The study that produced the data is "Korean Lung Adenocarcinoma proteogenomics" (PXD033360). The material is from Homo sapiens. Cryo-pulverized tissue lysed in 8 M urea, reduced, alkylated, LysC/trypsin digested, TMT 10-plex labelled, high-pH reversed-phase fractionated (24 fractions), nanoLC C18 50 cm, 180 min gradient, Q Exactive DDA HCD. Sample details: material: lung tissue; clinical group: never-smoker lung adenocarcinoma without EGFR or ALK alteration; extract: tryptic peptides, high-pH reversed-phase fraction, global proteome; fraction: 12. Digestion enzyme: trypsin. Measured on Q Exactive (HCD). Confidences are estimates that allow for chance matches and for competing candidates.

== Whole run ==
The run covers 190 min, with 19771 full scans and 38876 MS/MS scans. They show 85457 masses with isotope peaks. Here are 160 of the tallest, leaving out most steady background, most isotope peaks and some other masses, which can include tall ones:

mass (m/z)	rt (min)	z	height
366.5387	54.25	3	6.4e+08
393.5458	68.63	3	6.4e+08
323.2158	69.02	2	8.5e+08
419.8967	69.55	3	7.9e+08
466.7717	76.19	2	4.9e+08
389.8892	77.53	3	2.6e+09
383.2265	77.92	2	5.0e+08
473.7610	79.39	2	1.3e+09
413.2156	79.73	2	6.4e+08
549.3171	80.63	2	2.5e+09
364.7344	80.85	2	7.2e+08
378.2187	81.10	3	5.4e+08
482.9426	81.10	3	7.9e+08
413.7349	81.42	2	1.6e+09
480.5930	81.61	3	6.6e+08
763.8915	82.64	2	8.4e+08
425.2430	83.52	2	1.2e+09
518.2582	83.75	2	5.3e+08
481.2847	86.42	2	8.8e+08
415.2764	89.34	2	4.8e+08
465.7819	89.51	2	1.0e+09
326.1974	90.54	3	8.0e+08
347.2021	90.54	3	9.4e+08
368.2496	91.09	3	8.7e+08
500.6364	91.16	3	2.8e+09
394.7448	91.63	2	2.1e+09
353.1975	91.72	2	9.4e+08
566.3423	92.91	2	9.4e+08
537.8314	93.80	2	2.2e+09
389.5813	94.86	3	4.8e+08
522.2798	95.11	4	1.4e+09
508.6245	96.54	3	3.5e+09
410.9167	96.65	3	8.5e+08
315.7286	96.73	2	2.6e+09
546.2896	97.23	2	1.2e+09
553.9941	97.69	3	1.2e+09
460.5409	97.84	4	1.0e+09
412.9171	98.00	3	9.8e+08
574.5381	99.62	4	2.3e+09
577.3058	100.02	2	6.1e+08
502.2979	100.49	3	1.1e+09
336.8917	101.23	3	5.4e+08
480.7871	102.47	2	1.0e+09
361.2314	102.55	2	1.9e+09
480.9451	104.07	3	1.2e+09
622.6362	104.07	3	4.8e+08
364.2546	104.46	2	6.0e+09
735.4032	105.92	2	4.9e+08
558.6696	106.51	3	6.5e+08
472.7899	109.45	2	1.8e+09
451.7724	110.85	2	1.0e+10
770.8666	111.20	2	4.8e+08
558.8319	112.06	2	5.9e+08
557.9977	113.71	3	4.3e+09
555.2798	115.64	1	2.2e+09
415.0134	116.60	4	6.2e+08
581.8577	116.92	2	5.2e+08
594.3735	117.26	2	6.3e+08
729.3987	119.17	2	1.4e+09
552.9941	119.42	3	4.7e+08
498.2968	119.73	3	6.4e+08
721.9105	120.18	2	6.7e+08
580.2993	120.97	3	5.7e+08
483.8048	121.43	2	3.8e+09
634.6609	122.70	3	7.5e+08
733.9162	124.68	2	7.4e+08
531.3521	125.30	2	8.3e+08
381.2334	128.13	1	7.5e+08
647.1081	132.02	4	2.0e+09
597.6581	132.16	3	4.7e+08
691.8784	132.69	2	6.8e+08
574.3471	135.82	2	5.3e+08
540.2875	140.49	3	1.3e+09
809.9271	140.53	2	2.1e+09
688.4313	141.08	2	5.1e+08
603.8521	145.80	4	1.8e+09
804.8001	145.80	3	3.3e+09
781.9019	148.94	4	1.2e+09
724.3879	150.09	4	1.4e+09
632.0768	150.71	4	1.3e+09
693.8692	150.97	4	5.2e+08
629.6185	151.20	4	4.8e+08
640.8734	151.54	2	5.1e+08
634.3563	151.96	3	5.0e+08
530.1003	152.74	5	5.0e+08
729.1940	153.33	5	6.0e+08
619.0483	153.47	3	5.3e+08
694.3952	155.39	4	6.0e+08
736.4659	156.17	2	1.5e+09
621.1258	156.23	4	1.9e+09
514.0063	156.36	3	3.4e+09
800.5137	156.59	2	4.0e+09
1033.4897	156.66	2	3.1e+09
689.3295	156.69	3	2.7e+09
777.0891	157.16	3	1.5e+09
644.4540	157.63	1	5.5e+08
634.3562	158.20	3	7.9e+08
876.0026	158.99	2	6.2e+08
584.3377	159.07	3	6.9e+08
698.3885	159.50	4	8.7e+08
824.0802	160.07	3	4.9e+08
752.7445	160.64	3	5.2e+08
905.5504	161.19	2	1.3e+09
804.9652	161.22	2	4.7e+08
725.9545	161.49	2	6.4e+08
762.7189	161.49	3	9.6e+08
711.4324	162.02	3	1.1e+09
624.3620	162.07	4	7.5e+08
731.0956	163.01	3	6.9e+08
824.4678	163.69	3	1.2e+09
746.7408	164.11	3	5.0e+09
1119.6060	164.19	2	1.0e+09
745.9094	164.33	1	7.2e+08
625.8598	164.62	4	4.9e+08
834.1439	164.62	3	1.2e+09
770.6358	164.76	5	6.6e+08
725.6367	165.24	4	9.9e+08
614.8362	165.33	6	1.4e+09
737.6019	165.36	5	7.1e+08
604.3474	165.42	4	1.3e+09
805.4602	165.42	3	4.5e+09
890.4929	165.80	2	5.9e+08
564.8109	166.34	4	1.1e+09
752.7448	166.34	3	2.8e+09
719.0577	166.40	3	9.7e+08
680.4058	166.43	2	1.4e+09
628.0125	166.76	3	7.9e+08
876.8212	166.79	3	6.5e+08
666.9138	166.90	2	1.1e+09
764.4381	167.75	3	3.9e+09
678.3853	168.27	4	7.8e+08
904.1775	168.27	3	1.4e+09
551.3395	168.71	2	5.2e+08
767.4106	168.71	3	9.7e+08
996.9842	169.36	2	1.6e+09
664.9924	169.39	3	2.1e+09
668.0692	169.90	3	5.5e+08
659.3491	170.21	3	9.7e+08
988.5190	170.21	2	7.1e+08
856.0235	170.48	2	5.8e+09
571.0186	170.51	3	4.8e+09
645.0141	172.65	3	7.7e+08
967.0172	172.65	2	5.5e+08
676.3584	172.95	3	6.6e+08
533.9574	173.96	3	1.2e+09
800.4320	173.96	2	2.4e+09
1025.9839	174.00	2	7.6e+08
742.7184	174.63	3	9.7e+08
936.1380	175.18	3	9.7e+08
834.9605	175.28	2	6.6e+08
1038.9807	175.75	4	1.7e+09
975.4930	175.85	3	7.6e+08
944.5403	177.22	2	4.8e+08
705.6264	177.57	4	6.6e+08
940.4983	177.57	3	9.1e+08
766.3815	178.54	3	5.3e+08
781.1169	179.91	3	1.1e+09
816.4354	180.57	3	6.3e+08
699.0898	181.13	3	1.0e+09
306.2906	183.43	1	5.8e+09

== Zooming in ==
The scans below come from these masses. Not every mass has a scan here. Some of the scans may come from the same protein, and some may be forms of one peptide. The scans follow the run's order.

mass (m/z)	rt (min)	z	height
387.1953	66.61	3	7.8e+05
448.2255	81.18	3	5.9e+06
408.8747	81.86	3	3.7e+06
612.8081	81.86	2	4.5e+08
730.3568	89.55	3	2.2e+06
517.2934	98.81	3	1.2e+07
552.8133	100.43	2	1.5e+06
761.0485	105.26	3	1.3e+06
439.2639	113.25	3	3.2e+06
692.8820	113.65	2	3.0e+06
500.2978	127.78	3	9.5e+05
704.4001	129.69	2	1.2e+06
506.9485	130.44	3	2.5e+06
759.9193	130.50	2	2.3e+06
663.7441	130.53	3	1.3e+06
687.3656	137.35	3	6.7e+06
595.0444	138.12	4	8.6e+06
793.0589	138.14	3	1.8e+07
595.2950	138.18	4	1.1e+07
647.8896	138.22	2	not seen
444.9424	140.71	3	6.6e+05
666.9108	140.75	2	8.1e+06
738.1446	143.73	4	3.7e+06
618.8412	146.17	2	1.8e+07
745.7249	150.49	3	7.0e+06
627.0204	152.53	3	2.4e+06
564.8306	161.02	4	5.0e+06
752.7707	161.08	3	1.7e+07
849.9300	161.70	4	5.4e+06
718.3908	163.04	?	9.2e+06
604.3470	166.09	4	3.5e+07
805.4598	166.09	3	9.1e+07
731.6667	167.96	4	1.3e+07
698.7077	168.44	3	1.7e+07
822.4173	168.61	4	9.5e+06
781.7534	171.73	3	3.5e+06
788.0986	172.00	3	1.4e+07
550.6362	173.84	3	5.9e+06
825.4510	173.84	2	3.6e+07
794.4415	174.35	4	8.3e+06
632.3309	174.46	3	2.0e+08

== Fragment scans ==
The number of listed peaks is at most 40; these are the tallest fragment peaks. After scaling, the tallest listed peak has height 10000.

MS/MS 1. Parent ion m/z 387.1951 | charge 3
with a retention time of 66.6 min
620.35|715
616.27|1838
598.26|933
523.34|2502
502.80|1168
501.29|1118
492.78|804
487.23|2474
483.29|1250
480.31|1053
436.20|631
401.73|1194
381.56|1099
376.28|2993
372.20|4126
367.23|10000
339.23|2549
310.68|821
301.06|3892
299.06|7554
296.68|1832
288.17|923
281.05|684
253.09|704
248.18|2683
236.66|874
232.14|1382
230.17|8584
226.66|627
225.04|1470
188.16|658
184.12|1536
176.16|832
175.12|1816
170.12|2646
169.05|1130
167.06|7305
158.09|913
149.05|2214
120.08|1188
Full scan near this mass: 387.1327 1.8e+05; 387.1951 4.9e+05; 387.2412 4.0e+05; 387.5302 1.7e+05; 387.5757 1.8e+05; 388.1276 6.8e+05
Interpreted peaks: 175.12 (y1), 232.14 (y2), 436.20 (y4), 367.23 (b1), 184.12 (b1(2+)), 480.31 (b2), 158.09 (y1-17), 372.20 (y4-64), 487.23 (y5-64), 616.27 (y6-64), 339.23 (a1), 230.17 (whole tag)
Best match: [TMT6plex]-HIEDGM[Oxidation]GR [98%]

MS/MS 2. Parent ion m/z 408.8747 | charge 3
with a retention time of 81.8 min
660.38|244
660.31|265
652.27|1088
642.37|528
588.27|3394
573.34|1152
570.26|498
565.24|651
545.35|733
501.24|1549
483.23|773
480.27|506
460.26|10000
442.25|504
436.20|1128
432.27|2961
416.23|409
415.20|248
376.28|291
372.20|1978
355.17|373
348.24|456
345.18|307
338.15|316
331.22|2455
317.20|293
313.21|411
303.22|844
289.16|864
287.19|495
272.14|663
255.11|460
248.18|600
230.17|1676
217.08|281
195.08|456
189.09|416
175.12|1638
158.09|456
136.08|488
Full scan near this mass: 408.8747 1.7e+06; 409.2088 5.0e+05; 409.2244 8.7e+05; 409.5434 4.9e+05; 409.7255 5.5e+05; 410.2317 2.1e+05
Interpreted peaks: 175.12 (y1), 289.16 (y2), 436.20 (y3), 565.24 (y4), 652.27 (y5), 331.22 (b1), 460.26 (b2), 573.34 (b3), 660.38 (b4), 158.09 (y1-17), 272.14 (y2-17), 372.20 (y3-64), 501.24 (y4-64), 588.27 (y5-64), 442.25 (b2-18), 642.37 (b4-18), 303.22 (a1), 432.27 (a2), 545.35 (a3), 189.09 (int(SE-28)), 217.08 (int(SE)), 230.17 (whole tag)
Best match: [TMT6plex]-TEISEM[Oxidation]NR [99%]

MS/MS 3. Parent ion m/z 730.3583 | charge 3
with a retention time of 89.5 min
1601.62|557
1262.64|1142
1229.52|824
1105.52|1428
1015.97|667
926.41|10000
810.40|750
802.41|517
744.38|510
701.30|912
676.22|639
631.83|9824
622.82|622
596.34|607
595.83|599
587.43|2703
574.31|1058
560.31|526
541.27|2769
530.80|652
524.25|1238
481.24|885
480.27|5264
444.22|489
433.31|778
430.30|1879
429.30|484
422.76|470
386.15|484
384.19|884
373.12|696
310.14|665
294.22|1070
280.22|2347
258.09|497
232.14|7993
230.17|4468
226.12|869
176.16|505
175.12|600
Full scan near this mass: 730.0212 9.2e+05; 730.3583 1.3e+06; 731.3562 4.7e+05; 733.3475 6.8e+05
Interpreted peaks: 175.12 (y1), 232.14 (y2), 444.22 (y4), 541.27 (y5), 701.30 (y6), 926.41 (y8), 1229.52 (y11), 587.43 (b1), 294.22 (b1(2+)), 422.76 (b3(2+)), 480.27 (b4(2+)), 530.80 (b5(2+)), 574.31 (b6(2+)), 1262.64 (b7), 631.83 (b7(2+)), 744.38 (b9(2+)), 524.25 (y5-17), 622.82 (b7-18(2+)), 226.12 (int(PQ)), 258.09 (int(PC[Carbamidomethyl])), 310.14 (int(PPD)), 373.12 (int(PC[Carbamidomethyl]D)), 386.15 (int(PQC[Carbamidomethyl])), 676.22 (int(PC[Carbamidomethyl]DTSD)), 230.17 (whole tag)
Best match: [TMT6plex]-K[TMT6plex]PC[Carbamidomethyl]DTSDPQC[Carbamidomethyl]PPDGR with an M+1 precursor [99%]

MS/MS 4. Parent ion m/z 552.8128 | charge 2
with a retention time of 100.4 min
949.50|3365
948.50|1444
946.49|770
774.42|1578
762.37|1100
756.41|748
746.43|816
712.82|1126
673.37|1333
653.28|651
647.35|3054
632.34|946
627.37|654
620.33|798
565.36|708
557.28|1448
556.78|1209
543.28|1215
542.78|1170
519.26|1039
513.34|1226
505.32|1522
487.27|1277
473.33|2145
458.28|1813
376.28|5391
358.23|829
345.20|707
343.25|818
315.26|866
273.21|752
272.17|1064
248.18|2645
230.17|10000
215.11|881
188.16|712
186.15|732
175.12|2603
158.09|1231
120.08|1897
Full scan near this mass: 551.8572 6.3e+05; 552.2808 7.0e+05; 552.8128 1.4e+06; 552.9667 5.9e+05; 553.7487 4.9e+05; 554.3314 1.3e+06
Interpreted peaks: 175.12 (y1), 647.35 (y7), 762.37 (y8), 343.25 (b1), 458.28 (b2), 673.37 (b5), 774.42 (b6), 158.09 (y1-17), 215.11 (y2-17), 543.28 (y6-17), 756.41 (b6-18), 315.26 (a1), 746.43 (a6), 230.17 (whole tag)
Best match: [TMT6plex]-LDSAGTVGR [99%]

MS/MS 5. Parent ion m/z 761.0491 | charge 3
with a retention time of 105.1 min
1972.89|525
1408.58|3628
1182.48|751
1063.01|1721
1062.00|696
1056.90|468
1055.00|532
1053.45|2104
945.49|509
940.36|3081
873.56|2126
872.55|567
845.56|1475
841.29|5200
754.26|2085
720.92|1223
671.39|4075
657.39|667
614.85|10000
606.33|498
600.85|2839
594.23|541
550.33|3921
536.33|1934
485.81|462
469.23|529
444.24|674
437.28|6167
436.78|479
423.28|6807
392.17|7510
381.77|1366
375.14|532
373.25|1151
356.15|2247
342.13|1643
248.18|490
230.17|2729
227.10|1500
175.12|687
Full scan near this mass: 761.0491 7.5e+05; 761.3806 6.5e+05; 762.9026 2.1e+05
Interpreted peaks: 175.12 (y1), 392.17 (y3), 594.23 (y5), 754.26 (y6), 841.29 (y7), 940.36 (y8), 1053.45 (y9), 1182.48 (y10), 1408.58 (y12), 373.25 (b3(2+)), 873.56 (b4), 437.28 (b4(2+)), 485.81 (b5(2+)), 550.33 (b6(2+)), 614.85 (b7(2+)), 671.39 (b8(2+)), 720.92 (b9(2+)), 945.49 (b13(2+)), 375.14 (y3-17), 606.33 (b7-17(2+)), 845.56 (a4), 227.10 (int(PE)), 356.15 (int(PEE)), 469.23 (int(PEEL)), 230.17 (whole tag)
Best match: [TMT6plex]-K[TMT6plex]TGQPEELVSC[Carbamidomethyl]SDC[Carbamidomethyl]GR [99%]

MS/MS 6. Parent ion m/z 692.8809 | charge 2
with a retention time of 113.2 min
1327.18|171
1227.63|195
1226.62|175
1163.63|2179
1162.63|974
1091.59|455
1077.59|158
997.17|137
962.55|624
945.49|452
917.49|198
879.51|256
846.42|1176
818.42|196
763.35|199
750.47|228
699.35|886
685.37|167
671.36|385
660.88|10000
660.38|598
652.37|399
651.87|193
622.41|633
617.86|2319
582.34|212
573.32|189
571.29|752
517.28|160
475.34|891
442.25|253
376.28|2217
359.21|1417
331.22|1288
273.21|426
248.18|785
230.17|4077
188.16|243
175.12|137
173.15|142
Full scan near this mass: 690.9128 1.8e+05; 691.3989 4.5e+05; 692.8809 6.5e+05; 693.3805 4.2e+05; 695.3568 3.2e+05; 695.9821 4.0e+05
Interpreted peaks: 376.28 (y1), 475.34 (y2), 622.41 (y3), 750.47 (y4), 879.51 (y5), 359.21 (b1), 763.35 (b4), 962.55 (y6-64), 442.25 (b2-64), 571.29 (b3-64), 699.35 (b4-64), 846.42 (b5-64), 945.49 (b6-64), 331.22 (a1), 660.88 (precursor-64(2+)), 230.17 (whole tag)
Best match: [TMT6plex]-EM[Oxidation]EQFVK[TMT6plex] [99%]

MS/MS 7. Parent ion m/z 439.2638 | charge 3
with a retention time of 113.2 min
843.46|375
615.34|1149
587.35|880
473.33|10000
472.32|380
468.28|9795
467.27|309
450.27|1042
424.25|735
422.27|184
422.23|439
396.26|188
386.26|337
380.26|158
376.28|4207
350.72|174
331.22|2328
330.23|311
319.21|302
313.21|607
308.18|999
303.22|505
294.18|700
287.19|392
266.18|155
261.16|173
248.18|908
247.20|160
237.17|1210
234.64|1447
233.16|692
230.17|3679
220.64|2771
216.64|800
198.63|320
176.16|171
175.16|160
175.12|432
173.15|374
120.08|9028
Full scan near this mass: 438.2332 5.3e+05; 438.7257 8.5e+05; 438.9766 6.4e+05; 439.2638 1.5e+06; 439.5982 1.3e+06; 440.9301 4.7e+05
Interpreted peaks: 376.28 (y1), 473.33 (y2), 237.17 (y2(2+)), 331.22 (b1), 468.28 (b2), 234.64 (b2(2+)), 615.34 (b3), 308.18 (b3(2+)), 843.46 (b5), 422.23 (b5(2+)), 450.27 (b2-18), 303.22 (a1), 587.35 (a3), 233.16 (int(FL-28)), 261.16 (int(FL)), 120.08 (imm(F)), 230.17 (whole tag)
Best match: [TMT6plex]-THFLDPK[TMT6plex] [95%]

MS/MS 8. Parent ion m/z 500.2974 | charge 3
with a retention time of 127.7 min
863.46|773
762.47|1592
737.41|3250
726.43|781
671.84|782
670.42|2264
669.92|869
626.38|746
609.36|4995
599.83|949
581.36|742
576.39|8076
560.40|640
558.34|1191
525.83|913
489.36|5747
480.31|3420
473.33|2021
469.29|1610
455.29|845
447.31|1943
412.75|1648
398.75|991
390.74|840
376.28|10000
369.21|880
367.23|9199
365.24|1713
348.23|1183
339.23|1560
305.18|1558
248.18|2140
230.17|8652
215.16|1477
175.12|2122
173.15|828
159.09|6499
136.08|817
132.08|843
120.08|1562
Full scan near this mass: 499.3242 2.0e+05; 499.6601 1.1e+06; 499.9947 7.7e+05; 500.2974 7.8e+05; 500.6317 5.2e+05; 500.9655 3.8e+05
Interpreted peaks: 376.28 (y1), 489.36 (y2), 576.39 (y3), 762.47 (y4), 367.23 (b1), 480.31 (b2), 609.36 (b3), 305.18 (b3(2+)), 737.41 (b4), 369.21 (b4(2+)), 339.23 (a1), 581.36 (a3), 159.09 (imm(W)), 230.17 (whole tag)
Best match: [TMT6plex]-HIEQWSLK[TMT6plex] [99%]

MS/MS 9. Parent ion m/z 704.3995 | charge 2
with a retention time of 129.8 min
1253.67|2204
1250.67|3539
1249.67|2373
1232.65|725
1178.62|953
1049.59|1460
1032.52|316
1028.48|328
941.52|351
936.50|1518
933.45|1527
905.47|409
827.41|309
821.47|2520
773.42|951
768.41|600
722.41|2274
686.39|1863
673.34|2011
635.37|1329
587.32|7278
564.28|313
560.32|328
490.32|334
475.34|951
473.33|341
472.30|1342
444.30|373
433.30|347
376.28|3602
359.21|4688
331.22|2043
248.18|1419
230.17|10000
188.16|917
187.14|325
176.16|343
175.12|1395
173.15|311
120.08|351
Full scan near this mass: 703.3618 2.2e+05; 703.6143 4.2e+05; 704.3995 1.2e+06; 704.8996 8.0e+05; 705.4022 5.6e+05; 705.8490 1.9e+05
Interpreted peaks: 376.28 (y1), 475.34 (y2), 635.37 (y3), 722.41 (y4), 821.47 (y5), 936.50 (y6), 1049.59 (y7), 359.21 (b1), 472.30 (b2), 587.32 (b3), 686.39 (b4), 773.42 (b5), 933.45 (b6), 1032.52 (b7), 331.22 (a1), 444.30 (a2), 230.17 (whole tag)
Best match: [TMT6plex]-EIDVSC[Carbamidomethyl]VK[TMT6plex] [99%]

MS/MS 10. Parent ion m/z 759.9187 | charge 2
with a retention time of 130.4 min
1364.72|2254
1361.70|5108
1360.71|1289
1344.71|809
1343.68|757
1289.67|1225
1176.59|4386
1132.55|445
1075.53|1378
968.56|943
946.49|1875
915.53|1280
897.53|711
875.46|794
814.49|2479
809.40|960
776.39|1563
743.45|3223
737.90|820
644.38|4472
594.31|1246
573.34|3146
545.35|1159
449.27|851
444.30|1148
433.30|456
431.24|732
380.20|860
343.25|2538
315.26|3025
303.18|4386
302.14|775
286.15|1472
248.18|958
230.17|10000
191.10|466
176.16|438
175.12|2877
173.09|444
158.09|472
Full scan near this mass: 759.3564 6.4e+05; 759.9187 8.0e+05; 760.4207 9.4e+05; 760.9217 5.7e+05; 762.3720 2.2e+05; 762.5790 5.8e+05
Interpreted peaks: 175.12 (y1), 303.18 (y2), 776.39 (y7), 875.46 (y8), 946.49 (y9), 1075.53 (y10), 1176.59 (y11), 343.25 (b1), 444.30 (b2), 573.34 (b3), 644.38 (b4), 743.45 (b5), 814.49 (b6), 915.53 (b7), 1344.71 (b11), 158.09 (y1-17), 286.15 (y2-17), 897.53 (b7-18), 968.56 (b8-18), 315.26 (a1), 545.35 (a3), 173.09 (int(AT)), 302.14 (int(TEA)), 230.17 (whole tag)
Best match: [TMT6plex]-ITEAVATATEQR [99%]

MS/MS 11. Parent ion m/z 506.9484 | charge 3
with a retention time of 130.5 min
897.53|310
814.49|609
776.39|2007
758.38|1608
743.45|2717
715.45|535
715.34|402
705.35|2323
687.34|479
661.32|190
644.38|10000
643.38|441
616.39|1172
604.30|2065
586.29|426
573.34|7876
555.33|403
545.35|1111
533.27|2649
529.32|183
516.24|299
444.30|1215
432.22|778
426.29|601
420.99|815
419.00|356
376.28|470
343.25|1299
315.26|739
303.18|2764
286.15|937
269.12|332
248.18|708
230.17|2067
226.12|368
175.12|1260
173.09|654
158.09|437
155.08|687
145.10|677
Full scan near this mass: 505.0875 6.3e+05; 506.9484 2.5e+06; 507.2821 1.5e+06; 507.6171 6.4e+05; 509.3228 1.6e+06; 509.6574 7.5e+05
Same neutral mass as scan 10, at another charge and at about the same time. The peaks in common include scan 10's b2, b3, b4, b5, b6, y1, y2 and y7.
Interpreted peaks: 175.12 (y1), 303.18 (y2), 432.22 (y3), 533.27 (y4), 604.30 (y5), 705.35 (y6), 776.39 (y7), 343.25 (b1), 444.30 (b2), 573.34 (b3), 644.38 (b4), 743.45 (b5), 814.49 (b6), 158.09 (y1-17), 286.15 (y2-17), 516.24 (y4-17), 586.29 (y5-18), 687.34 (y6-18), 758.38 (y7-18), 426.29 (b2-18), 555.33 (b3-18), 897.53 (b7-18), 315.26 (a1), 545.35 (a3), 616.39 (a4), 715.45 (a5), 145.10 (int(AT-28)), 155.08 (int(AT-18)), 173.09 (int(AT)), 230.17 (whole tag)
Best match: [TMT6plex]-ITEAVATATEQR [99%]

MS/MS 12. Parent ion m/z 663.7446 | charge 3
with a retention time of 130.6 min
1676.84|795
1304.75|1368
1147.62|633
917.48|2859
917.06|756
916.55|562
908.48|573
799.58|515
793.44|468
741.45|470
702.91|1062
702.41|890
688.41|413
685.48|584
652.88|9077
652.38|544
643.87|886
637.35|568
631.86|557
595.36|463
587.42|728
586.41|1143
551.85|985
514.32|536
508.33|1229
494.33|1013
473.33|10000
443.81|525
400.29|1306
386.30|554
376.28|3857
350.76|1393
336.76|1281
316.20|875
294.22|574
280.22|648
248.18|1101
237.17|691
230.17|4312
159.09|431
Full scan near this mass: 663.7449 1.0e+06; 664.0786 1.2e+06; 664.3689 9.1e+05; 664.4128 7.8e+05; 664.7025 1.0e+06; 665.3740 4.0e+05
Interpreted peaks: 376.28 (y1), 473.33 (y2), 237.17 (y2(2+)), 586.41 (y3), 685.48 (y4), 587.42 (b1), 294.22 (b1(2+)), 350.76 (b2(2+)), 799.58 (b3), 400.29 (b3(2+)), 443.81 (b4(2+)), 508.33 (b5(2+)), 551.85 (b6(2+)), 595.36 (b7(2+)), 1304.75 (b8), 652.88 (b8(2+)), 702.41 (b9(2+)), 643.87 (b8-18(2+)), 230.17 (whole tag), 702.91 (b9(2+)+i)
Best match: [TMT6plex]-K[TMT6plex]LVSESSDVLPK[TMT6plex] [99%]

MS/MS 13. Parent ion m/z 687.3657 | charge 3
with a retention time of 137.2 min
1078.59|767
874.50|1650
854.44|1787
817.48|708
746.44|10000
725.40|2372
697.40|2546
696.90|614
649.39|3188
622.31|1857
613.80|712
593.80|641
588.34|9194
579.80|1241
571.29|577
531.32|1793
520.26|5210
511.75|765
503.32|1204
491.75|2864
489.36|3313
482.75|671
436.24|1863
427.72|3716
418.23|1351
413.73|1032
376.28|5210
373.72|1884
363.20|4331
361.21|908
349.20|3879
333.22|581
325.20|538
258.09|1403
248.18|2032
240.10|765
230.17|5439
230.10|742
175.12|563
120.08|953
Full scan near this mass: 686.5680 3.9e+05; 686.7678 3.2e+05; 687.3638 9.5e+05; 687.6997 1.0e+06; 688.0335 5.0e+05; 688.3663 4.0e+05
Interpreted peaks: 376.28 (y1), 489.36 (y2), 649.39 (y3), 325.20 (y3(2+)), 746.44 (y4), 373.72 (y4(2+)), 817.48 (y5), 874.50 (y6), 1078.59 (y8), 361.21 (b1), 418.23 (b2), 531.32 (b3), 588.34 (b4), 725.40 (b5), 363.20 (b5(2+)), 854.44 (b6), 427.72 (b6(2+)), 491.75 (b7(2+)), 520.26 (b8(2+)), 593.80 (b9(2+)), 622.31 (b10(2+)), 482.75 (b7-18(2+)), 511.75 (b8-17(2+)), 613.80 (b10-17(2+)), 333.22 (a1), 503.32 (a3), 697.40 (a5), 230.10 (int(PC[Carbamidomethyl]-28)), 258.09 (int(PC[Carbamidomethyl])), 120.08 (imm(F)), 230.17 (whole tag)
Best match: [TMT6plex]-MGLGHEQGFGAPC[Carbamidomethyl]LK[TMT6plex] [99%]

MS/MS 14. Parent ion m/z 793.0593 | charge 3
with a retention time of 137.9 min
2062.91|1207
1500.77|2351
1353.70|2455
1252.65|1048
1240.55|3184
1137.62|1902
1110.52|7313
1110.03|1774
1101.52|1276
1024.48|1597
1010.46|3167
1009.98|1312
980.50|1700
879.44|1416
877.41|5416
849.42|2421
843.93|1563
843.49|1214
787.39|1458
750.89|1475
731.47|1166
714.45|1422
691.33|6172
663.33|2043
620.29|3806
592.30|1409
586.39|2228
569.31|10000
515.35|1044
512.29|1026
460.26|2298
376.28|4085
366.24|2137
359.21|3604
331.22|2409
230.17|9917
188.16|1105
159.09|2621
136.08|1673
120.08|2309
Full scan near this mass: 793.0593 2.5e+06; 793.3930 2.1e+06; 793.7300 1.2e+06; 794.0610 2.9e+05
Interpreted peaks: 376.28 (y1), 731.47 (y4), 366.24 (y4(2+)), 512.29 (y6(2+)), 1137.62 (y7), 569.31 (y7(2+)), 1252.65 (y8), 1353.70 (y9), 1500.77 (y10), 750.89 (y10(2+)), 843.93 (y11(2+)), 879.44 (y12(2+)), 1009.98 (y14(2+)), 359.21 (b1), 460.26 (b2), 620.29 (b3), 691.33 (b4), 877.41 (b5), 1024.48 (b6), 1240.55 (b8), 515.35 (y2-17), 586.39 (y3-17), 714.45 (y4-17), 843.49 (y5-17), 331.22 (a1), 592.30 (a3), 663.33 (a4), 849.42 (a5), 787.39 (precursor-17(3+)), 120.08 (imm(F)), 136.08 (imm(Y)), 159.09 (imm(W)), 230.17 (whole tag)
Best match: [TMT6plex]-ETC[Carbamidomethyl]AWFTDNYEQARK[TMT6plex] [99%]

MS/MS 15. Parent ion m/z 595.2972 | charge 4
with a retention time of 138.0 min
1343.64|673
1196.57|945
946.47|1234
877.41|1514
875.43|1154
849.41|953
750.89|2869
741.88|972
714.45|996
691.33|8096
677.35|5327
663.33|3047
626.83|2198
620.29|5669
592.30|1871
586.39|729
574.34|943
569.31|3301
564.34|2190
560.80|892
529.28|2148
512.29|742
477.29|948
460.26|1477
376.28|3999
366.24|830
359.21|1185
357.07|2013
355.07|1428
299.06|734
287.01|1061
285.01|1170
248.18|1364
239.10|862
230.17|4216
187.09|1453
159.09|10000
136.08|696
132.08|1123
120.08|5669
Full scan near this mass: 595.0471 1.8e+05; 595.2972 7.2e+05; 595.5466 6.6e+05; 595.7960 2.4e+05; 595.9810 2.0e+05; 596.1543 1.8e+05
Interpreted peaks: 376.28 (y1), 366.24 (y4(2+)), 512.29 (y6(2+)), 569.31 (y7(2+)), 626.83 (y8(2+)), 677.35 (y9(2+)), 750.89 (y10(2+)), 359.21 (b1), 460.26 (b2), 620.29 (b3), 691.33 (b4), 877.41 (b5), 586.39 (y3-17), 714.45 (y4-17), 560.80 (y7-17(2+)), 741.88 (y10-18(2+)), 592.30 (a3), 663.33 (a4), 849.41 (a5), 120.08 (imm(F)), 136.08 (imm(Y)), 159.09 (imm(W)), 230.17 (whole tag)
Best match: [TMT6plex]-ETC[Carbamidomethyl]AWFTDNYEQARK[TMT6plex] with an M+1 precursor [99%]

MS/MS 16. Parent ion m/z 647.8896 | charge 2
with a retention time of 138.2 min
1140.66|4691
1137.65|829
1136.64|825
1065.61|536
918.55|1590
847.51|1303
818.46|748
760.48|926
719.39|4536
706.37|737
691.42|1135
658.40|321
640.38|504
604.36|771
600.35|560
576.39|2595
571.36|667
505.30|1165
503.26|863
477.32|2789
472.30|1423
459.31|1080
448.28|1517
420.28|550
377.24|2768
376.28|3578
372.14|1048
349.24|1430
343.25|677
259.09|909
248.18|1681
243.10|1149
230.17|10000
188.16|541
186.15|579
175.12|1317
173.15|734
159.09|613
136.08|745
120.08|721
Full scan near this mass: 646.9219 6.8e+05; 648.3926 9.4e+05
Interpreted peaks: 376.28 (y1), 477.32 (y2), 576.39 (y3), 691.42 (y4), 847.51 (y6), 918.55 (y7), 377.24 (b1), 448.28 (b2), 505.30 (b3), 604.36 (b4), 719.39 (b5), 818.46 (b6), 459.31 (y2-18), 349.24 (a1), 420.28 (a2), 120.08 (imm(F)), 230.17 (whole tag)
Best match: [TMT6plex]-FAGVDVTK[TMT6plex] [99%]

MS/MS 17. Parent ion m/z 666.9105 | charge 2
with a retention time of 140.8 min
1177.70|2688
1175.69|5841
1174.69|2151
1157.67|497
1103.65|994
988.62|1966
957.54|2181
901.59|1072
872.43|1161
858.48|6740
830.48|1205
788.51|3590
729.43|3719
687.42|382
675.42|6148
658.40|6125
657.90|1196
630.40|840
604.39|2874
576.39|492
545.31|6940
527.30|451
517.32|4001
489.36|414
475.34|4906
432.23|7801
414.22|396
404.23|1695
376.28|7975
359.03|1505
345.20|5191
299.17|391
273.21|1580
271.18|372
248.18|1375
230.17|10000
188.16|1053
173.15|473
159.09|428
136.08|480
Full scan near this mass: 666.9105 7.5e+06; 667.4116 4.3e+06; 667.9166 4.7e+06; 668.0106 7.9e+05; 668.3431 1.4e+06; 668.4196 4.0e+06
Interpreted peaks: 376.28 (y1), 475.34 (y2), 604.39 (y3), 675.42 (y4), 788.51 (y5), 901.59 (y6), 988.62 (y7), 345.20 (b1), 432.23 (b2), 545.31 (b3), 658.40 (b4), 729.43 (b5), 858.48 (b6), 957.54 (b7), 414.22 (b2-18), 527.30 (b3-18), 404.23 (a2), 517.32 (a3), 630.40 (a4), 830.48 (a6), 657.90 (precursor-18(2+)), 230.17 (whole tag)
Best match: [TMT6plex]-DSIIAEVK[TMT6plex] [99%]

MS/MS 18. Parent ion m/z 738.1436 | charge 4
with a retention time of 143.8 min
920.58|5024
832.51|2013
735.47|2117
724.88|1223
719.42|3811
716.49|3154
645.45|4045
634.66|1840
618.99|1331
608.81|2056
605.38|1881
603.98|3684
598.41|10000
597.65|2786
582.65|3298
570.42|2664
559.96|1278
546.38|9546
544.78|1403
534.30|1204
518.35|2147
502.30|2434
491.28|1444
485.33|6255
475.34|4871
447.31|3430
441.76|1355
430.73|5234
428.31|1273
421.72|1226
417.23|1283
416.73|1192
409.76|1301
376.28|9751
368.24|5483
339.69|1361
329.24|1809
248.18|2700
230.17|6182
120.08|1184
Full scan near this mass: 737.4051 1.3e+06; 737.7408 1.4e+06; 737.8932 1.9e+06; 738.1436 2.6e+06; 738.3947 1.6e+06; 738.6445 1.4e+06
Interpreted peaks: 376.28 (y1), 475.34 (y2), 546.38 (y3), 645.45 (y4), 716.49 (y5), 920.58 (y7), 329.24 (b1), 428.31 (b2), 485.33 (b3), 598.41 (b4), 735.47 (b5), 368.24 (b5(2+)), 441.76 (b6(2+)), 534.30 (b8(2+)), 570.42 (a4), 120.08 (imm(F)), 230.17 (whole tag)
Best match: [TMT6plex]-VVGIHM[Oxidation]QGLGC[Carbamidomethyl]DEM[Oxidation]LQGFAVAVK[TMT6plex] [99%]

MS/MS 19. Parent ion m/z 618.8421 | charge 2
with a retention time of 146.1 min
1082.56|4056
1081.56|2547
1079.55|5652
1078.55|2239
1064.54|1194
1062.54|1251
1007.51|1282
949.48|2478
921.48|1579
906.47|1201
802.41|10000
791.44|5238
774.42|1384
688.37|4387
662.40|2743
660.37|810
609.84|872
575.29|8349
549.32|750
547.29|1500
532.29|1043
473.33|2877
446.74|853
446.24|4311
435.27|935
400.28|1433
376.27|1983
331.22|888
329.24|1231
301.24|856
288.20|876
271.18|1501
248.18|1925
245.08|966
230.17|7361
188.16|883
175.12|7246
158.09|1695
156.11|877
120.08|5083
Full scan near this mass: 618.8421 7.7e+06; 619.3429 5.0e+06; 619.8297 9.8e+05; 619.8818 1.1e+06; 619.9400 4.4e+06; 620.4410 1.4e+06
Interpreted peaks: 175.12 (y1), 288.20 (y2), 435.27 (y3), 549.32 (y4), 662.40 (y5), 791.44 (y6), 906.47 (y7), 331.22 (b1), 446.24 (b2), 575.29 (b3), 688.37 (b4), 802.41 (b5), 949.48 (b6), 158.09 (y1-17), 271.18 (y2-17), 532.29 (y4-17), 774.42 (y6-17), 547.29 (a3), 660.37 (a4), 921.48 (a6), 609.84 (precursor-18(2+)), 245.08 (int(DE)), 120.08 (imm(F)), 230.17 (whole tag)
Best match: [TMT6plex]-TDEINFLR [99%]

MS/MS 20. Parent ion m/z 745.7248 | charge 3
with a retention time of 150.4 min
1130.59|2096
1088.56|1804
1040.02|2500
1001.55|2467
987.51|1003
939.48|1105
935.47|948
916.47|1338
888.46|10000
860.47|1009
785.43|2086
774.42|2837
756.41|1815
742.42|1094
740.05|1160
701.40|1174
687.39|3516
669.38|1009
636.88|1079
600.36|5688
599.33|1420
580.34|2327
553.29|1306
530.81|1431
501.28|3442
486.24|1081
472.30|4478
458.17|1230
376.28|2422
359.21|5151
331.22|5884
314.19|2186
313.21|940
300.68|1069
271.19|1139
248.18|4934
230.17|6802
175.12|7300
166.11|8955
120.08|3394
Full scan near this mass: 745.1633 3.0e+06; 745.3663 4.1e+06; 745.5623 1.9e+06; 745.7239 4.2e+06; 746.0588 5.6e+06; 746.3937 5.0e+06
Interpreted peaks: 175.12 (y1), 331.22 (y2), 166.11 (y2(2+)), 553.29 (y10(2+)), 359.21 (b1), 472.30 (b2), 600.36 (b3), 687.39 (b4), 774.42 (b5), 888.46 (b6), 1001.55 (b7), 1130.59 (b8), 313.21 (y2-18), 314.19 (y2-17), 486.24 (y4-17), 599.33 (y5-17), 785.43 (y7-17), 916.47 (y8-17), 987.51 (y9-17), 1088.56 (y10-17), 669.38 (b4-18), 756.41 (b5-18), 860.47 (a6), 740.05 (precursor-17(3+)), 230.17 (whole tag)
Best match: [TMT6plex]-EIQSSNLETAMSVIGDRR [99%]

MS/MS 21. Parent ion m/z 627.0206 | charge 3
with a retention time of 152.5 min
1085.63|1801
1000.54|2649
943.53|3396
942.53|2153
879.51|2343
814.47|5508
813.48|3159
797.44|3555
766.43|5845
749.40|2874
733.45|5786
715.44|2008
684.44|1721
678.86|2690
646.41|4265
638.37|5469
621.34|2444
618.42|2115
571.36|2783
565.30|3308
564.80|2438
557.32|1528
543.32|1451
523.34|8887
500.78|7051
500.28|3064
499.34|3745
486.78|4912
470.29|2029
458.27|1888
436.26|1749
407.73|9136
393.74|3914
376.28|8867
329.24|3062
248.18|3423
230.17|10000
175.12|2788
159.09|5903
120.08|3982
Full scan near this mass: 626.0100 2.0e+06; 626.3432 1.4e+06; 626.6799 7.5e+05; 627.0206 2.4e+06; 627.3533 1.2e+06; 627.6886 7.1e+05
Interpreted peaks: 376.28 (y1), 523.34 (y2), 638.37 (y3), 766.43 (y4), 879.51 (y5), 814.47 (b5), 407.73 (b5(2+)), 1000.54 (b6), 500.78 (b6(2+)), 557.32 (b7(2+)), 621.34 (b8(2+)), 678.86 (b9(2+)), 749.40 (y4-17), 470.29 (b2-17), 797.44 (b5-17), 120.08 (imm(F)), 159.09 (imm(W)), 230.17 (whole tag)
Best match: [TMT6plex]-RTPTEWIQDFK[TMT6plex] [99%]

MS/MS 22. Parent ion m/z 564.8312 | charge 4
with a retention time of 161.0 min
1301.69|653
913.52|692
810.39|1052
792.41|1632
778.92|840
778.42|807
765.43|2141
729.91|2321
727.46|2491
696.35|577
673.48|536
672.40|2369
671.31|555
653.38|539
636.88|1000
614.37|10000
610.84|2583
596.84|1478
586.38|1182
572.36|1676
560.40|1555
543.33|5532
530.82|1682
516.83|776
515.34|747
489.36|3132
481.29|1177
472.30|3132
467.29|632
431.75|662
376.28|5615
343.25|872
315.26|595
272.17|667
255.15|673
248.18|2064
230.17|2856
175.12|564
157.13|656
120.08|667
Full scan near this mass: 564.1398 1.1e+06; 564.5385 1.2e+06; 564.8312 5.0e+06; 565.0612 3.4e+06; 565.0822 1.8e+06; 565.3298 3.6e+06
Interpreted peaks: 376.28 (y1), 489.36 (y2), 560.40 (y3), 673.48 (y4), 572.36 (y8(2+)), 636.88 (y9(2+)), 672.40 (y10(2+)), 729.91 (y11(2+)), 765.43 (y12(2+)), 343.25 (b1), 472.30 (b2), 543.33 (b3), 614.37 (b4), 727.46 (b5), 913.52 (b7), 792.41 (b13(2+)), 315.26 (a1), 515.34 (a3), 586.38 (a4), 230.17 (whole tag)
Best match: [TMT6plex]-LEAAIADAEQRGELAIK[TMT6plex] [99%]

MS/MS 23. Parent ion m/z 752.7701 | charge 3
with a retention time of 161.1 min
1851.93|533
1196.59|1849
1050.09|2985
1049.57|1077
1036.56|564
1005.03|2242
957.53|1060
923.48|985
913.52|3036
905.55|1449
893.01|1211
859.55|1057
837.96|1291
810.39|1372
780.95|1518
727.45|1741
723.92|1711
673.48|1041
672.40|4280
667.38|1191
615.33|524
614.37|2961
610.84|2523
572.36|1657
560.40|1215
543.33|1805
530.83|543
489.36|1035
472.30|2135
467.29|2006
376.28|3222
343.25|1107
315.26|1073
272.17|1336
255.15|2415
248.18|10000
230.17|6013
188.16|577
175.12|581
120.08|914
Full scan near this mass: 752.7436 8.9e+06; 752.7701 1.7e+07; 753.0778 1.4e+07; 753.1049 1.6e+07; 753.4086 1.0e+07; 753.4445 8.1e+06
Same neutral mass as scan 22, in a different charge state and at about the same time. Recurring here: scan 22's b5, b7, y1, y2, y3, y4, y8(2+) and y10(2+).
Interpreted peaks: 376.28 (y1), 489.36 (y2), 560.40 (y3), 673.48 (y4), 859.55 (y6), 572.36 (y8(2+)), 672.40 (y10(2+)), 893.01 (y15(2+)), 957.53 (y16(2+)), 343.25 (b1), 472.30 (b2), 543.33 (b3), 614.37 (b4), 727.45 (b5), 913.52 (b7), 315.26 (a1), 230.17 (whole tag)
Best match: [TMT6plex]-LEAAIADAEQRGELAIK[TMT6plex] [99%]

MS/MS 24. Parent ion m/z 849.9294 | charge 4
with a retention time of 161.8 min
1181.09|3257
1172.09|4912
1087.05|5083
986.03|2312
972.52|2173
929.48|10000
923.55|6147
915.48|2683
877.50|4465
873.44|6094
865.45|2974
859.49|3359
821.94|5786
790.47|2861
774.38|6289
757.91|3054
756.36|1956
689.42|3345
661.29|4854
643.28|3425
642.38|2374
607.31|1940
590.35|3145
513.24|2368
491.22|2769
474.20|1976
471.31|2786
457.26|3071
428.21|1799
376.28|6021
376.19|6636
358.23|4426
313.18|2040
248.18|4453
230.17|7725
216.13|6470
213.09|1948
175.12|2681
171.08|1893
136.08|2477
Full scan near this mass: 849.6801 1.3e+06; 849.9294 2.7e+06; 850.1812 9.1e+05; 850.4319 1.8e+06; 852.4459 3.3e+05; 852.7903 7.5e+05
Interpreted peaks: 175.12 (y1), 376.19 (y3), 491.22 (y4), 358.23 (b1), 471.31 (b2), 757.91 (b10(2+)), 821.94 (b11(2+)), 865.45 (b12(2+)), 929.48 (b13(2+)), 986.03 (b14(2+)), 1087.05 (b16(2+)), 1181.09 (b18(2+)), 474.20 (y4-17), 661.29 (y6-64), 774.38 (y7-64), 873.44 (y8-64), 972.52 (y9-64), 1172.09 (b18-18(2+)), 136.08 (imm(Y)), 230.17 (whole tag)
Best match: [TMT6plex]-QLYEE[Dehydrated]EIRELQSQISDTSVVLSM[Oxidation]DNSR [10%]; [TMT6plex]-QLYEEE[Dehydrated]IRELQSQISDTSVVLSM[Oxidation]DNSR [10%]; [TMT6plex]-QLYEEEIRE[Dehydrated]LQSQISDTSVVLSM[Oxidation]DNSR [10%]; [TMT6plex]-QLYE[Dehydrated]EEIRELQSQISDTSVVLSM[Oxidation]DNSR [10%]; another sequence or form [60%]

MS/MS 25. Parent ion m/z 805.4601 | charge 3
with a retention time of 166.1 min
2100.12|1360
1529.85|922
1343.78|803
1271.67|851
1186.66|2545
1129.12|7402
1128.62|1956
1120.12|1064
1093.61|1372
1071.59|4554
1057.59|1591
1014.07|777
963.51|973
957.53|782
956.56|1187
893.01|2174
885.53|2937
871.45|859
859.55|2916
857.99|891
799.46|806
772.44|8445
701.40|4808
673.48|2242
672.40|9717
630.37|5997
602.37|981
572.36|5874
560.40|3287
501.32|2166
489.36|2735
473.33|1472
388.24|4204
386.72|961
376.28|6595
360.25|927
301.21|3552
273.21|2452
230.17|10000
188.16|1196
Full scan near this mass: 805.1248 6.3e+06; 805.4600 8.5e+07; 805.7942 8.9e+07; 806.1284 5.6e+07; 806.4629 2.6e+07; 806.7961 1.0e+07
Against scan 22, the neutral mass is about 158.06 Da heavier. Shared peaks include scan 22's y1, y2, y3, y4, y8(2+) and y10(2+). Moved by the same mass: scan 22's b1 to 501.32 (b3 here), b2 to 630.37 (b4 here), b3 to 701.40 (b5 here), b4 to 772.44 (b6 here), b5 to 885.53 (b7 here).
Interpreted peaks: 376.28 (y1), 489.36 (y2), 560.40 (y3), 673.48 (y4), 859.55 (y6), 572.36 (y8(2+)), 1343.78 (y10), 672.40 (y10(2+)), 1529.85 (y12), 893.01 (y15(2+)), 957.53 (y16(2+)), 1014.07 (y17(2+)), 1057.59 (y18(2+)), 301.21 (b1), 388.24 (b2), 501.32 (b3), 630.37 (b4), 701.40 (b5), 772.44 (b6), 885.53 (b7), 956.56 (b8), 1071.59 (b9), 1271.67 (b11), 871.45 (b15(2+)), 963.51 (b17(2+)), 273.21 (a1), 360.25 (a2), 473.33 (a3), 602.37 (a4), 799.46 (precursor-18(3+)), 230.17 (whole tag)
Best match: [TMT6plex]-ASLEAAIADAEQRGELAIK[TMT6plex] [99%]

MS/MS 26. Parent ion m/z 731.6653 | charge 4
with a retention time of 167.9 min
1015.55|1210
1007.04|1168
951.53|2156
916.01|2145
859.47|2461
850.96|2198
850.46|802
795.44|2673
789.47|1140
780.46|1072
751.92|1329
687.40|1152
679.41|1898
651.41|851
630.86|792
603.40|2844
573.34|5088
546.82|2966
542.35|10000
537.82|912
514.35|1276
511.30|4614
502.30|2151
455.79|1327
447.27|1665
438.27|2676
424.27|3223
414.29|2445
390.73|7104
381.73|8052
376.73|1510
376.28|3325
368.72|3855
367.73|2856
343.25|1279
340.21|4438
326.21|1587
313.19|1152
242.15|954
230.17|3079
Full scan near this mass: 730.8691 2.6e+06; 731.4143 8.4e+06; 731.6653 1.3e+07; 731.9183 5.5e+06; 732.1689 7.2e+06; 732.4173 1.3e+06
Interpreted peaks: 376.28 (y1), 603.40 (y3), 789.47 (y5), 573.34 (y8(2+)), 630.86 (y9(2+)), 687.40 (y10(2+)), 751.92 (y11(2+)), 795.44 (y12(2+)), 859.47 (y13(2+)), 916.01 (y14(2+)), 951.53 (y15(2+)), 1015.55 (y16(2+)), 343.25 (b1), 414.29 (b2), 542.35 (b3), 679.41 (b4), 340.21 (b4(2+)), 780.46 (b5), 390.73 (b5(2+)), 447.27 (b6(2+)), 511.30 (b7(2+)), 546.82 (b8(2+)), 850.46 (y13-18(2+)), 850.96 (y13-17(2+)), 1007.04 (y16-17(2+)), 381.73 (b5-18(2+)), 438.27 (b6-18(2+)), 502.30 (b7-18(2+)), 537.82 (b8-18(2+)), 514.35 (a3), 651.41 (a4), 242.15 (int(LQ)), 313.19 (int(LQA)), 230.17 (whole tag)
Best match: [TMT6plex]-LAQHTLQALQSELDSLRADNIK[TMT6plex] with an M+1 precursor [99%]

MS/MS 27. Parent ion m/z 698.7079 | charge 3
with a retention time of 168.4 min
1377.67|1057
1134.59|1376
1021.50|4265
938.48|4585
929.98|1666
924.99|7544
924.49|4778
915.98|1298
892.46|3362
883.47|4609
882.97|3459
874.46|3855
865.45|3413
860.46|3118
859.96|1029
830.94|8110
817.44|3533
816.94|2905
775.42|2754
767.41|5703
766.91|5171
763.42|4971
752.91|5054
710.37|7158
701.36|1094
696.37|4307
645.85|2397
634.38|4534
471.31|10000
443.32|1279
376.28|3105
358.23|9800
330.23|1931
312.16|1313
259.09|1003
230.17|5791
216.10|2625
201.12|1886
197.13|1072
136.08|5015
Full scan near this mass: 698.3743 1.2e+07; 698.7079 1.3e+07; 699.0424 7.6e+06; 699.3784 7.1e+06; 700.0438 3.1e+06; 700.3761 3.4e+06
Interpreted peaks: 358.23 (b1), 471.31 (b2), 634.38 (b3), 763.42 (b4), 892.46 (b5), 1021.50 (b6), 1134.59 (b7), 645.85 (b8(2+)), 710.37 (b9(2+)), 766.91 (b10(2+)), 830.94 (b11(2+)), 874.46 (b12(2+)), 938.48 (b13(2+)), 201.12 (y2-18), 701.36 (b9-18(2+)), 865.45 (b12-18(2+)), 929.98 (b13-17(2+)), 330.23 (a1), 443.32 (a2), 216.10 (int(QS)), 259.09 (int(EE)), 136.08 (imm(Y)), 230.17 (whole tag), 767.41 (b10(2+)+i)
Best match: [TMT6plex]-QLYEEEIRELQSQIS [90%]

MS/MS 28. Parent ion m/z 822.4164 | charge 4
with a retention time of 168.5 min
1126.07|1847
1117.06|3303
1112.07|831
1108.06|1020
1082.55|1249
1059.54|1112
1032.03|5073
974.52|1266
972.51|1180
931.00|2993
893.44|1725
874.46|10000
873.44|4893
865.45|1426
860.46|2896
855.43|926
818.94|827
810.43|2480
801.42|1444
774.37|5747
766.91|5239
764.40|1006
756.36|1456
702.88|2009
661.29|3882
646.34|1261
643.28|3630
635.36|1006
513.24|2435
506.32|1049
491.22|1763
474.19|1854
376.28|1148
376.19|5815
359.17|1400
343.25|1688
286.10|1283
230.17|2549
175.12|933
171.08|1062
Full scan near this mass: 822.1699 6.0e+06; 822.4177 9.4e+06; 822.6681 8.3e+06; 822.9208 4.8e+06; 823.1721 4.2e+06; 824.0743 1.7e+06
Interpreted peaks: 175.12 (y1), 376.19 (y3), 491.22 (y4), 343.25 (b1), 506.32 (b2), 635.36 (b3), 764.40 (b4), 893.44 (b5), 646.34 (b8(2+)), 702.88 (b9(2+)), 766.91 (b10(2+)), 810.43 (b11(2+)), 874.46 (b12(2+)), 931.00 (b13(2+)), 974.52 (b14(2+)), 1032.03 (b15(2+)), 1082.55 (b16(2+)), 1126.07 (b17(2+)), 359.17 (y3-17), 474.19 (y4-17), 661.29 (y6-64), 774.37 (y7-64), 873.44 (y8-64), 972.51 (y9-64), 1059.54 (y10-64), 801.42 (b11-18(2+)), 865.45 (b12-18(2+)), 1117.06 (b17-18(2+)), 230.17 (whole tag)
Best match: [TMT6plex]-LYEEEIRELQSQISDTSVVLSM[Oxidation]DNSR [99%]

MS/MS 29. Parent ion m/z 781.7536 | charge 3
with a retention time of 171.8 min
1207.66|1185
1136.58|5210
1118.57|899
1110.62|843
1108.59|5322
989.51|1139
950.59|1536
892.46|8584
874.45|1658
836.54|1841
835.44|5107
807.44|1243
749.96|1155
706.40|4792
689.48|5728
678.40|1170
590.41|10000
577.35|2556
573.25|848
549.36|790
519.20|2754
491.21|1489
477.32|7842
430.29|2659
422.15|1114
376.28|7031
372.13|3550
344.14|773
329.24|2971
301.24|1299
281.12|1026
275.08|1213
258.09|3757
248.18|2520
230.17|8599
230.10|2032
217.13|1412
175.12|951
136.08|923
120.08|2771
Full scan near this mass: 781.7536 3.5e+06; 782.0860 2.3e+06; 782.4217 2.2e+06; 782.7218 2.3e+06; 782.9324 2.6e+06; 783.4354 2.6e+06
Interpreted peaks: 376.28 (y1), 477.32 (y2), 590.41 (y3), 689.48 (y4), 836.54 (y5), 950.59 (y6), 1110.62 (y7), 1207.66 (y8), 329.24 (b1), 430.29 (b2), 577.35 (b3), 706.40 (b4), 835.44 (b5), 892.46 (b6), 989.51 (b7), 1136.58 (b8), 874.45 (b6-18), 1118.57 (b8-18), 301.24 (a1), 549.36 (a3), 678.40 (a4), 807.44 (a5), 1108.59 (a8), 230.10 (int(PC[Carbamidomethyl]-28)), 258.09 (int(PC[Carbamidomethyl])), 275.08 (int(C[Carbamidomethyl]N)), 372.13 (int(PC[Carbamidomethyl]N)), 422.15 (int(C[Carbamidomethyl]NF)), 519.20 (int(FPC[Carbamidomethyl]N)), 120.08 (imm(F)), 230.17 (whole tag)
Best match: [TMT6plex]-VTFEEGPFPC[Carbamidomethyl]NFVLTK[TMT6plex] [99%]

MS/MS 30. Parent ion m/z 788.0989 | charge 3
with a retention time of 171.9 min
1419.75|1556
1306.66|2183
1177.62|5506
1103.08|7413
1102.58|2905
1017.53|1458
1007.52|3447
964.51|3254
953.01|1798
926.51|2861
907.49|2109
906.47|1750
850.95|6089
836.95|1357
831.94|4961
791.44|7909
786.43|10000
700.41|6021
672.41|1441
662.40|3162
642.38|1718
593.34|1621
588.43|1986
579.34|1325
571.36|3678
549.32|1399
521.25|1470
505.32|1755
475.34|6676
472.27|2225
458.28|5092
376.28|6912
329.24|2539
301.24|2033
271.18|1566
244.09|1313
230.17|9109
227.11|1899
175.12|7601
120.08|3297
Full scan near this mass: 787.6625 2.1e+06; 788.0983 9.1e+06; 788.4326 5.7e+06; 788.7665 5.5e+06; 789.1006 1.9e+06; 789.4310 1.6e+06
Against scan 19, this peptide measures about 1125.61 Da heavier. Recurring here: scan 19's y1, y4, y5, y6 and y7.
Interpreted peaks: 175.12 (y1), 549.32 (y4), 662.40 (y5), 791.44 (y6), 906.47 (y7), 1007.52 (y8), 1177.62 (y10), 1306.66 (y11), 1419.75 (y12), 831.94 (y14(2+)), 953.01 (y16(2+)), 1017.53 (y17(2+)), 329.24 (b1), 458.28 (b2), 571.36 (b3), 700.41 (b4), 472.27 (b6(2+)), 593.34 (b8(2+)), 786.43 (b12(2+)), 850.95 (b13(2+)), 907.49 (b14(2+)), 964.51 (b15(2+)), 271.18 (y2-17), 1102.58 (y9-18), 926.51 (b6-17), 301.24 (a1), 672.41 (a4), 120.08 (imm(F)), 230.17 (whole tag)
Best match: [TMT6plex]-VELESRLEGLTDEINFLR [99%]

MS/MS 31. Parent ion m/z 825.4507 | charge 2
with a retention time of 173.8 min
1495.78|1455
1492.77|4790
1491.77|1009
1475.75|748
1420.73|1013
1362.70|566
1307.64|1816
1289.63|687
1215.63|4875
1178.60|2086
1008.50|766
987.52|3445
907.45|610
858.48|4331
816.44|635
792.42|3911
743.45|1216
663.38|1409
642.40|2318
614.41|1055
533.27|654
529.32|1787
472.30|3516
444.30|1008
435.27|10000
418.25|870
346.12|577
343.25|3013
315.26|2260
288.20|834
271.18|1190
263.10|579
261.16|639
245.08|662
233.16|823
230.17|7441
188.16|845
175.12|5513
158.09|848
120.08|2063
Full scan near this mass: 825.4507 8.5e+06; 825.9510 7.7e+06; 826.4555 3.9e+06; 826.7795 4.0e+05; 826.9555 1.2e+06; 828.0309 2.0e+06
Against scan 19, this peptide measures about 413.22 Da heavier. Recurring here: that scan's y1, y2 and y3. Moved by the same mass: that scan's b5 to 1215.63 (b9 here), b6 to 1362.70 (b10 here).
Interpreted peaks: 175.12 (y1), 288.20 (y2), 435.27 (y3), 663.38 (y5), 792.42 (y6), 907.45 (y7), 1008.50 (y8), 1178.60 (y10), 1307.64 (y11), 343.25 (b1), 472.30 (b2), 529.32 (b3), 642.40 (b4), 743.45 (b5), 858.48 (b6), 987.52 (b7), 1215.63 (b9), 1362.70 (b10), 158.09 (y1-17), 271.18 (y2-17), 418.25 (y3-17), 533.27 (y4-17), 1289.63 (y11-18), 315.26 (a1), 444.30 (a2), 614.41 (a4), 816.44 (precursor-18(2+)), 233.16 (int(FL-28)), 245.08 (int(DE)), 261.16 (int(FL)), 263.10 (int(N[Deamidated]F)), 346.12 (int(TDE)), 120.08 (imm(F)), 230.17 (whole tag)
Best match: [TMT6plex]-LEGLTDEIN[Deamidated]FLR [99%]

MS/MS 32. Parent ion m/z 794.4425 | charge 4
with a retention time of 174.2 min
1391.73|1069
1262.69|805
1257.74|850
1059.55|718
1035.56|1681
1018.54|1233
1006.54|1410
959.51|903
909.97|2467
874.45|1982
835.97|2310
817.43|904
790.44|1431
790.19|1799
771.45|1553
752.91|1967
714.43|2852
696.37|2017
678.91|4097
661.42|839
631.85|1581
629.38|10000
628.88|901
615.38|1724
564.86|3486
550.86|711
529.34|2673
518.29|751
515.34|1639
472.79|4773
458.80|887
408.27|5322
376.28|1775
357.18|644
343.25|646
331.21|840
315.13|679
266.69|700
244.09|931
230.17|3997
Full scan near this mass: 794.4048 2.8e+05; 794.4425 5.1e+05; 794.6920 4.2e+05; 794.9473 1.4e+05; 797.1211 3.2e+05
Interpreted peaks: 376.28 (y1), 266.69 (y2(2+)), 661.42 (y3), 331.21 (y3(2+)), 1035.56 (y7), 518.29 (y7(2+)), 1262.69 (y9), 631.85 (y9(2+)), 1391.73 (y10), 696.37 (y10(2+)), 752.91 (y11(2+)), 817.43 (y12(2+)), 874.45 (y13(2+)), 909.97 (y14(2+)), 959.51 (y15(2+)), 1059.55 (y17(2+)), 343.25 (b1), 408.27 (b3(2+)), 472.79 (b4(2+)), 529.34 (b5(2+)), 564.86 (b6(2+)), 1257.74 (b7), 629.38 (b7(2+)), 678.91 (b8(2+)), 714.43 (b9(2+)), 771.45 (b10(2+)), 835.97 (b11(2+)), 1018.54 (y7-17), 790.19 (precursor-17(4+)), 244.09 (int(NE)), 315.13 (int(ANE)), 357.18 (int(NEI)), 230.17 (whole tag), 790.44 (precursor-17(4+)+i)
Best match: [TMT6plex]-LK[TMT6plex]DEIAEVANEIENLGSTEERK[TMT6plex] [99%]

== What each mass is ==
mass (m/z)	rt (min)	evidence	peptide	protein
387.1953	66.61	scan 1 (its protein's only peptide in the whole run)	[TMT6plex]-HIEDGM[Oxidation]GR	MFN1 (rests on one peptide)
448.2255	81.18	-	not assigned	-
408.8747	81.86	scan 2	[TMT6plex]-TEISEM[Oxidation]NR	KRT8 (or a close relative)
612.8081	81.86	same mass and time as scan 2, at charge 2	[TMT6plex]-TEISEM[Oxidation]NR	KRT8 (or a close relative)
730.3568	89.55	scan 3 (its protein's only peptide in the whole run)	[TMT6plex]-K[TMT6plex]PC[Carbamidomethyl]DTSDPQC[Carbamidomethyl]PPDGR with an M+1 precursor	VNN1 (rests on one peptide)
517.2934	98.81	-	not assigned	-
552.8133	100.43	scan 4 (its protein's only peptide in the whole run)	[TMT6plex]-LDSAGTVGR	WNT10A (rests on one peptide)
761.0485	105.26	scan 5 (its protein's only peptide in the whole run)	[TMT6plex]-K[TMT6plex]TGQPEELVSC[Carbamidomethyl]SDC[Carbamidomethyl]GR	DPF2 (rests on one peptide)
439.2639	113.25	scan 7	[TMT6plex]-THFLDPK[TMT6plex]	THEM4
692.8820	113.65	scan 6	[TMT6plex]-EM[Oxidation]EQFVK[TMT6plex]	TES
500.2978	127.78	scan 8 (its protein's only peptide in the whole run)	[TMT6plex]-HIEQWSLK[TMT6plex]	SPG11 (rests on one peptide)
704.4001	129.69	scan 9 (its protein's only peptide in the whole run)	[TMT6plex]-EIDVSC[Carbamidomethyl]VK[TMT6plex]	EPHB3 (rests on one peptide)
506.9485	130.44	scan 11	[TMT6plex]-ITEAVATATEQR	CUX1
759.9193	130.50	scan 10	[TMT6plex]-ITEAVATATEQR	CUX1
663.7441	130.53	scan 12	[TMT6plex]-K[TMT6plex]LVSESSDVLPK[TMT6plex]	KRT8 (or a close relative)
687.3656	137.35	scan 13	[TMT6plex]-MGLGHEQGFGAPC[Carbamidomethyl]LK[TMT6plex]	TES
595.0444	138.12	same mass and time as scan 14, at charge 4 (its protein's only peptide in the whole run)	[TMT6plex]-ETC[Carbamidomethyl]AWFTDNYEQARK[TMT6plex]	GFUS (rests on one peptide)
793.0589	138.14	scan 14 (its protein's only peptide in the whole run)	[TMT6plex]-ETC[Carbamidomethyl]AWFTDNYEQARK[TMT6plex]	GFUS (rests on one peptide)
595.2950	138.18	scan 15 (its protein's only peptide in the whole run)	[TMT6plex]-ETC[Carbamidomethyl]AWFTDNYEQARK[TMT6plex] with an M+1 precursor	GFUS (rests on one peptide)
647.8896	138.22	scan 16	[TMT6plex]-FAGVDVTK[TMT6plex]	SDHA
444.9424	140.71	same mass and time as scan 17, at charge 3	[TMT6plex]-DSIIAEVK[TMT6plex]	KRT8 (or a close relative)
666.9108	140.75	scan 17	[TMT6plex]-DSIIAEVK[TMT6plex]	KRT8 (or a close relative)
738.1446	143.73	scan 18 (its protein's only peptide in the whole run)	[TMT6plex]-VVGIHM[Oxidation]QGLGC[Carbamidomethyl]DEM[Oxidation]LQGFAVAVK[TMT6plex]	GSR (rests on one peptide)
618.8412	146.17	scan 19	[TMT6plex]-TDEINFLR	KRT8 (or a close relative)
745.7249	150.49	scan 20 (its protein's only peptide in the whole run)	[TMT6plex]-EIQSSNLETAMSVIGDRR	HYPK (rests on one peptide)
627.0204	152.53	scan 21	[TMT6plex]-RTPTEWIQDFK[TMT6plex]	THEM4
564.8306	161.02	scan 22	[TMT6plex]-LEAAIADAEQRGELAIK[TMT6plex]	KRT8 (or a close relative)
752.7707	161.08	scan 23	[TMT6plex]-LEAAIADAEQRGELAIK[TMT6plex]	KRT8 (or a close relative)
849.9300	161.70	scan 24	[TMT6plex]-QLYEE[Dehydrated]EIRELQSQISDTSVVLSM[Oxidation]DNSR (only a guess)	KRT8 (or a close relative), if the peptide is right
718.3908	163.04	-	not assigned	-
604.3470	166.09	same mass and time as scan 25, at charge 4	[TMT6plex]-ASLEAAIADAEQRGELAIK[TMT6plex]	KRT8 (or a close relative)
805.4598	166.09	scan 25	[TMT6plex]-ASLEAAIADAEQRGELAIK[TMT6plex]	KRT8 (or a close relative)
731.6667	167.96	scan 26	[TMT6plex]-LAQHTLQALQSELDSLRADNIK[TMT6plex] with an M+1 precursor	CUX1
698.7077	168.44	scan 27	[TMT6plex]-QLYEEEIRELQSQIS	KRT8 (or a close relative)
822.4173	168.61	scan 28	[TMT6plex]-LYEEEIRELQSQISDTSVVLSM[Oxidation]DNSR	KRT8 (or a close relative)
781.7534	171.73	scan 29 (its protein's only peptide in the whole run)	[TMT6plex]-VTFEEGPFPC[Carbamidomethyl]NFVLTK[TMT6plex]	CPXM1 (rests on one peptide)
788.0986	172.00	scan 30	[TMT6plex]-VELESRLEGLTDEINFLR	KRT8 (or a close relative)
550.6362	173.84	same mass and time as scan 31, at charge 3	[TMT6plex]-LEGLTDEIN[Deamidated]FLR	KRT8 (or a close relative)
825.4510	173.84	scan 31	[TMT6plex]-LEGLTDEIN[Deamidated]FLR	KRT8 (or a close relative)
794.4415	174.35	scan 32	[TMT6plex]-LK[TMT6plex]DEIAEVANEIENLGSTEERK[TMT6plex]	CYTH1
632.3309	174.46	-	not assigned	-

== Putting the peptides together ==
- Scans 2, 12, 17, 19, 22, 23, 25, 27, 28, 30 and 31: 10 peptides of Keratin, type II cytoskeletal 8 (KRT8, P05787). These scans cover residues 208-252, 257-264, 305-312, 329-347 and 472-483 of its 483 residues. 2 of the peptides could also come from a close relative. Scan 24 may belong here too.
- Scans 6 and 13: 2 peptides of Testin (TES, Q9UGI8). These scans cover residues 10-24 and 174-180 of its 421 residues.
- Scans 7 and 21: 2 peptides of Acyl-coenzyme A thioesterase THEM4 (THEM4, Q5T1C6). These scans cover residues 81-98 of its 240 residues.
- Scans 10, 11 and 26: 2 peptides of Protein CASP (CUX1, Q13948). These scans cover residues 428-439 and 525-546 of its 678 residues.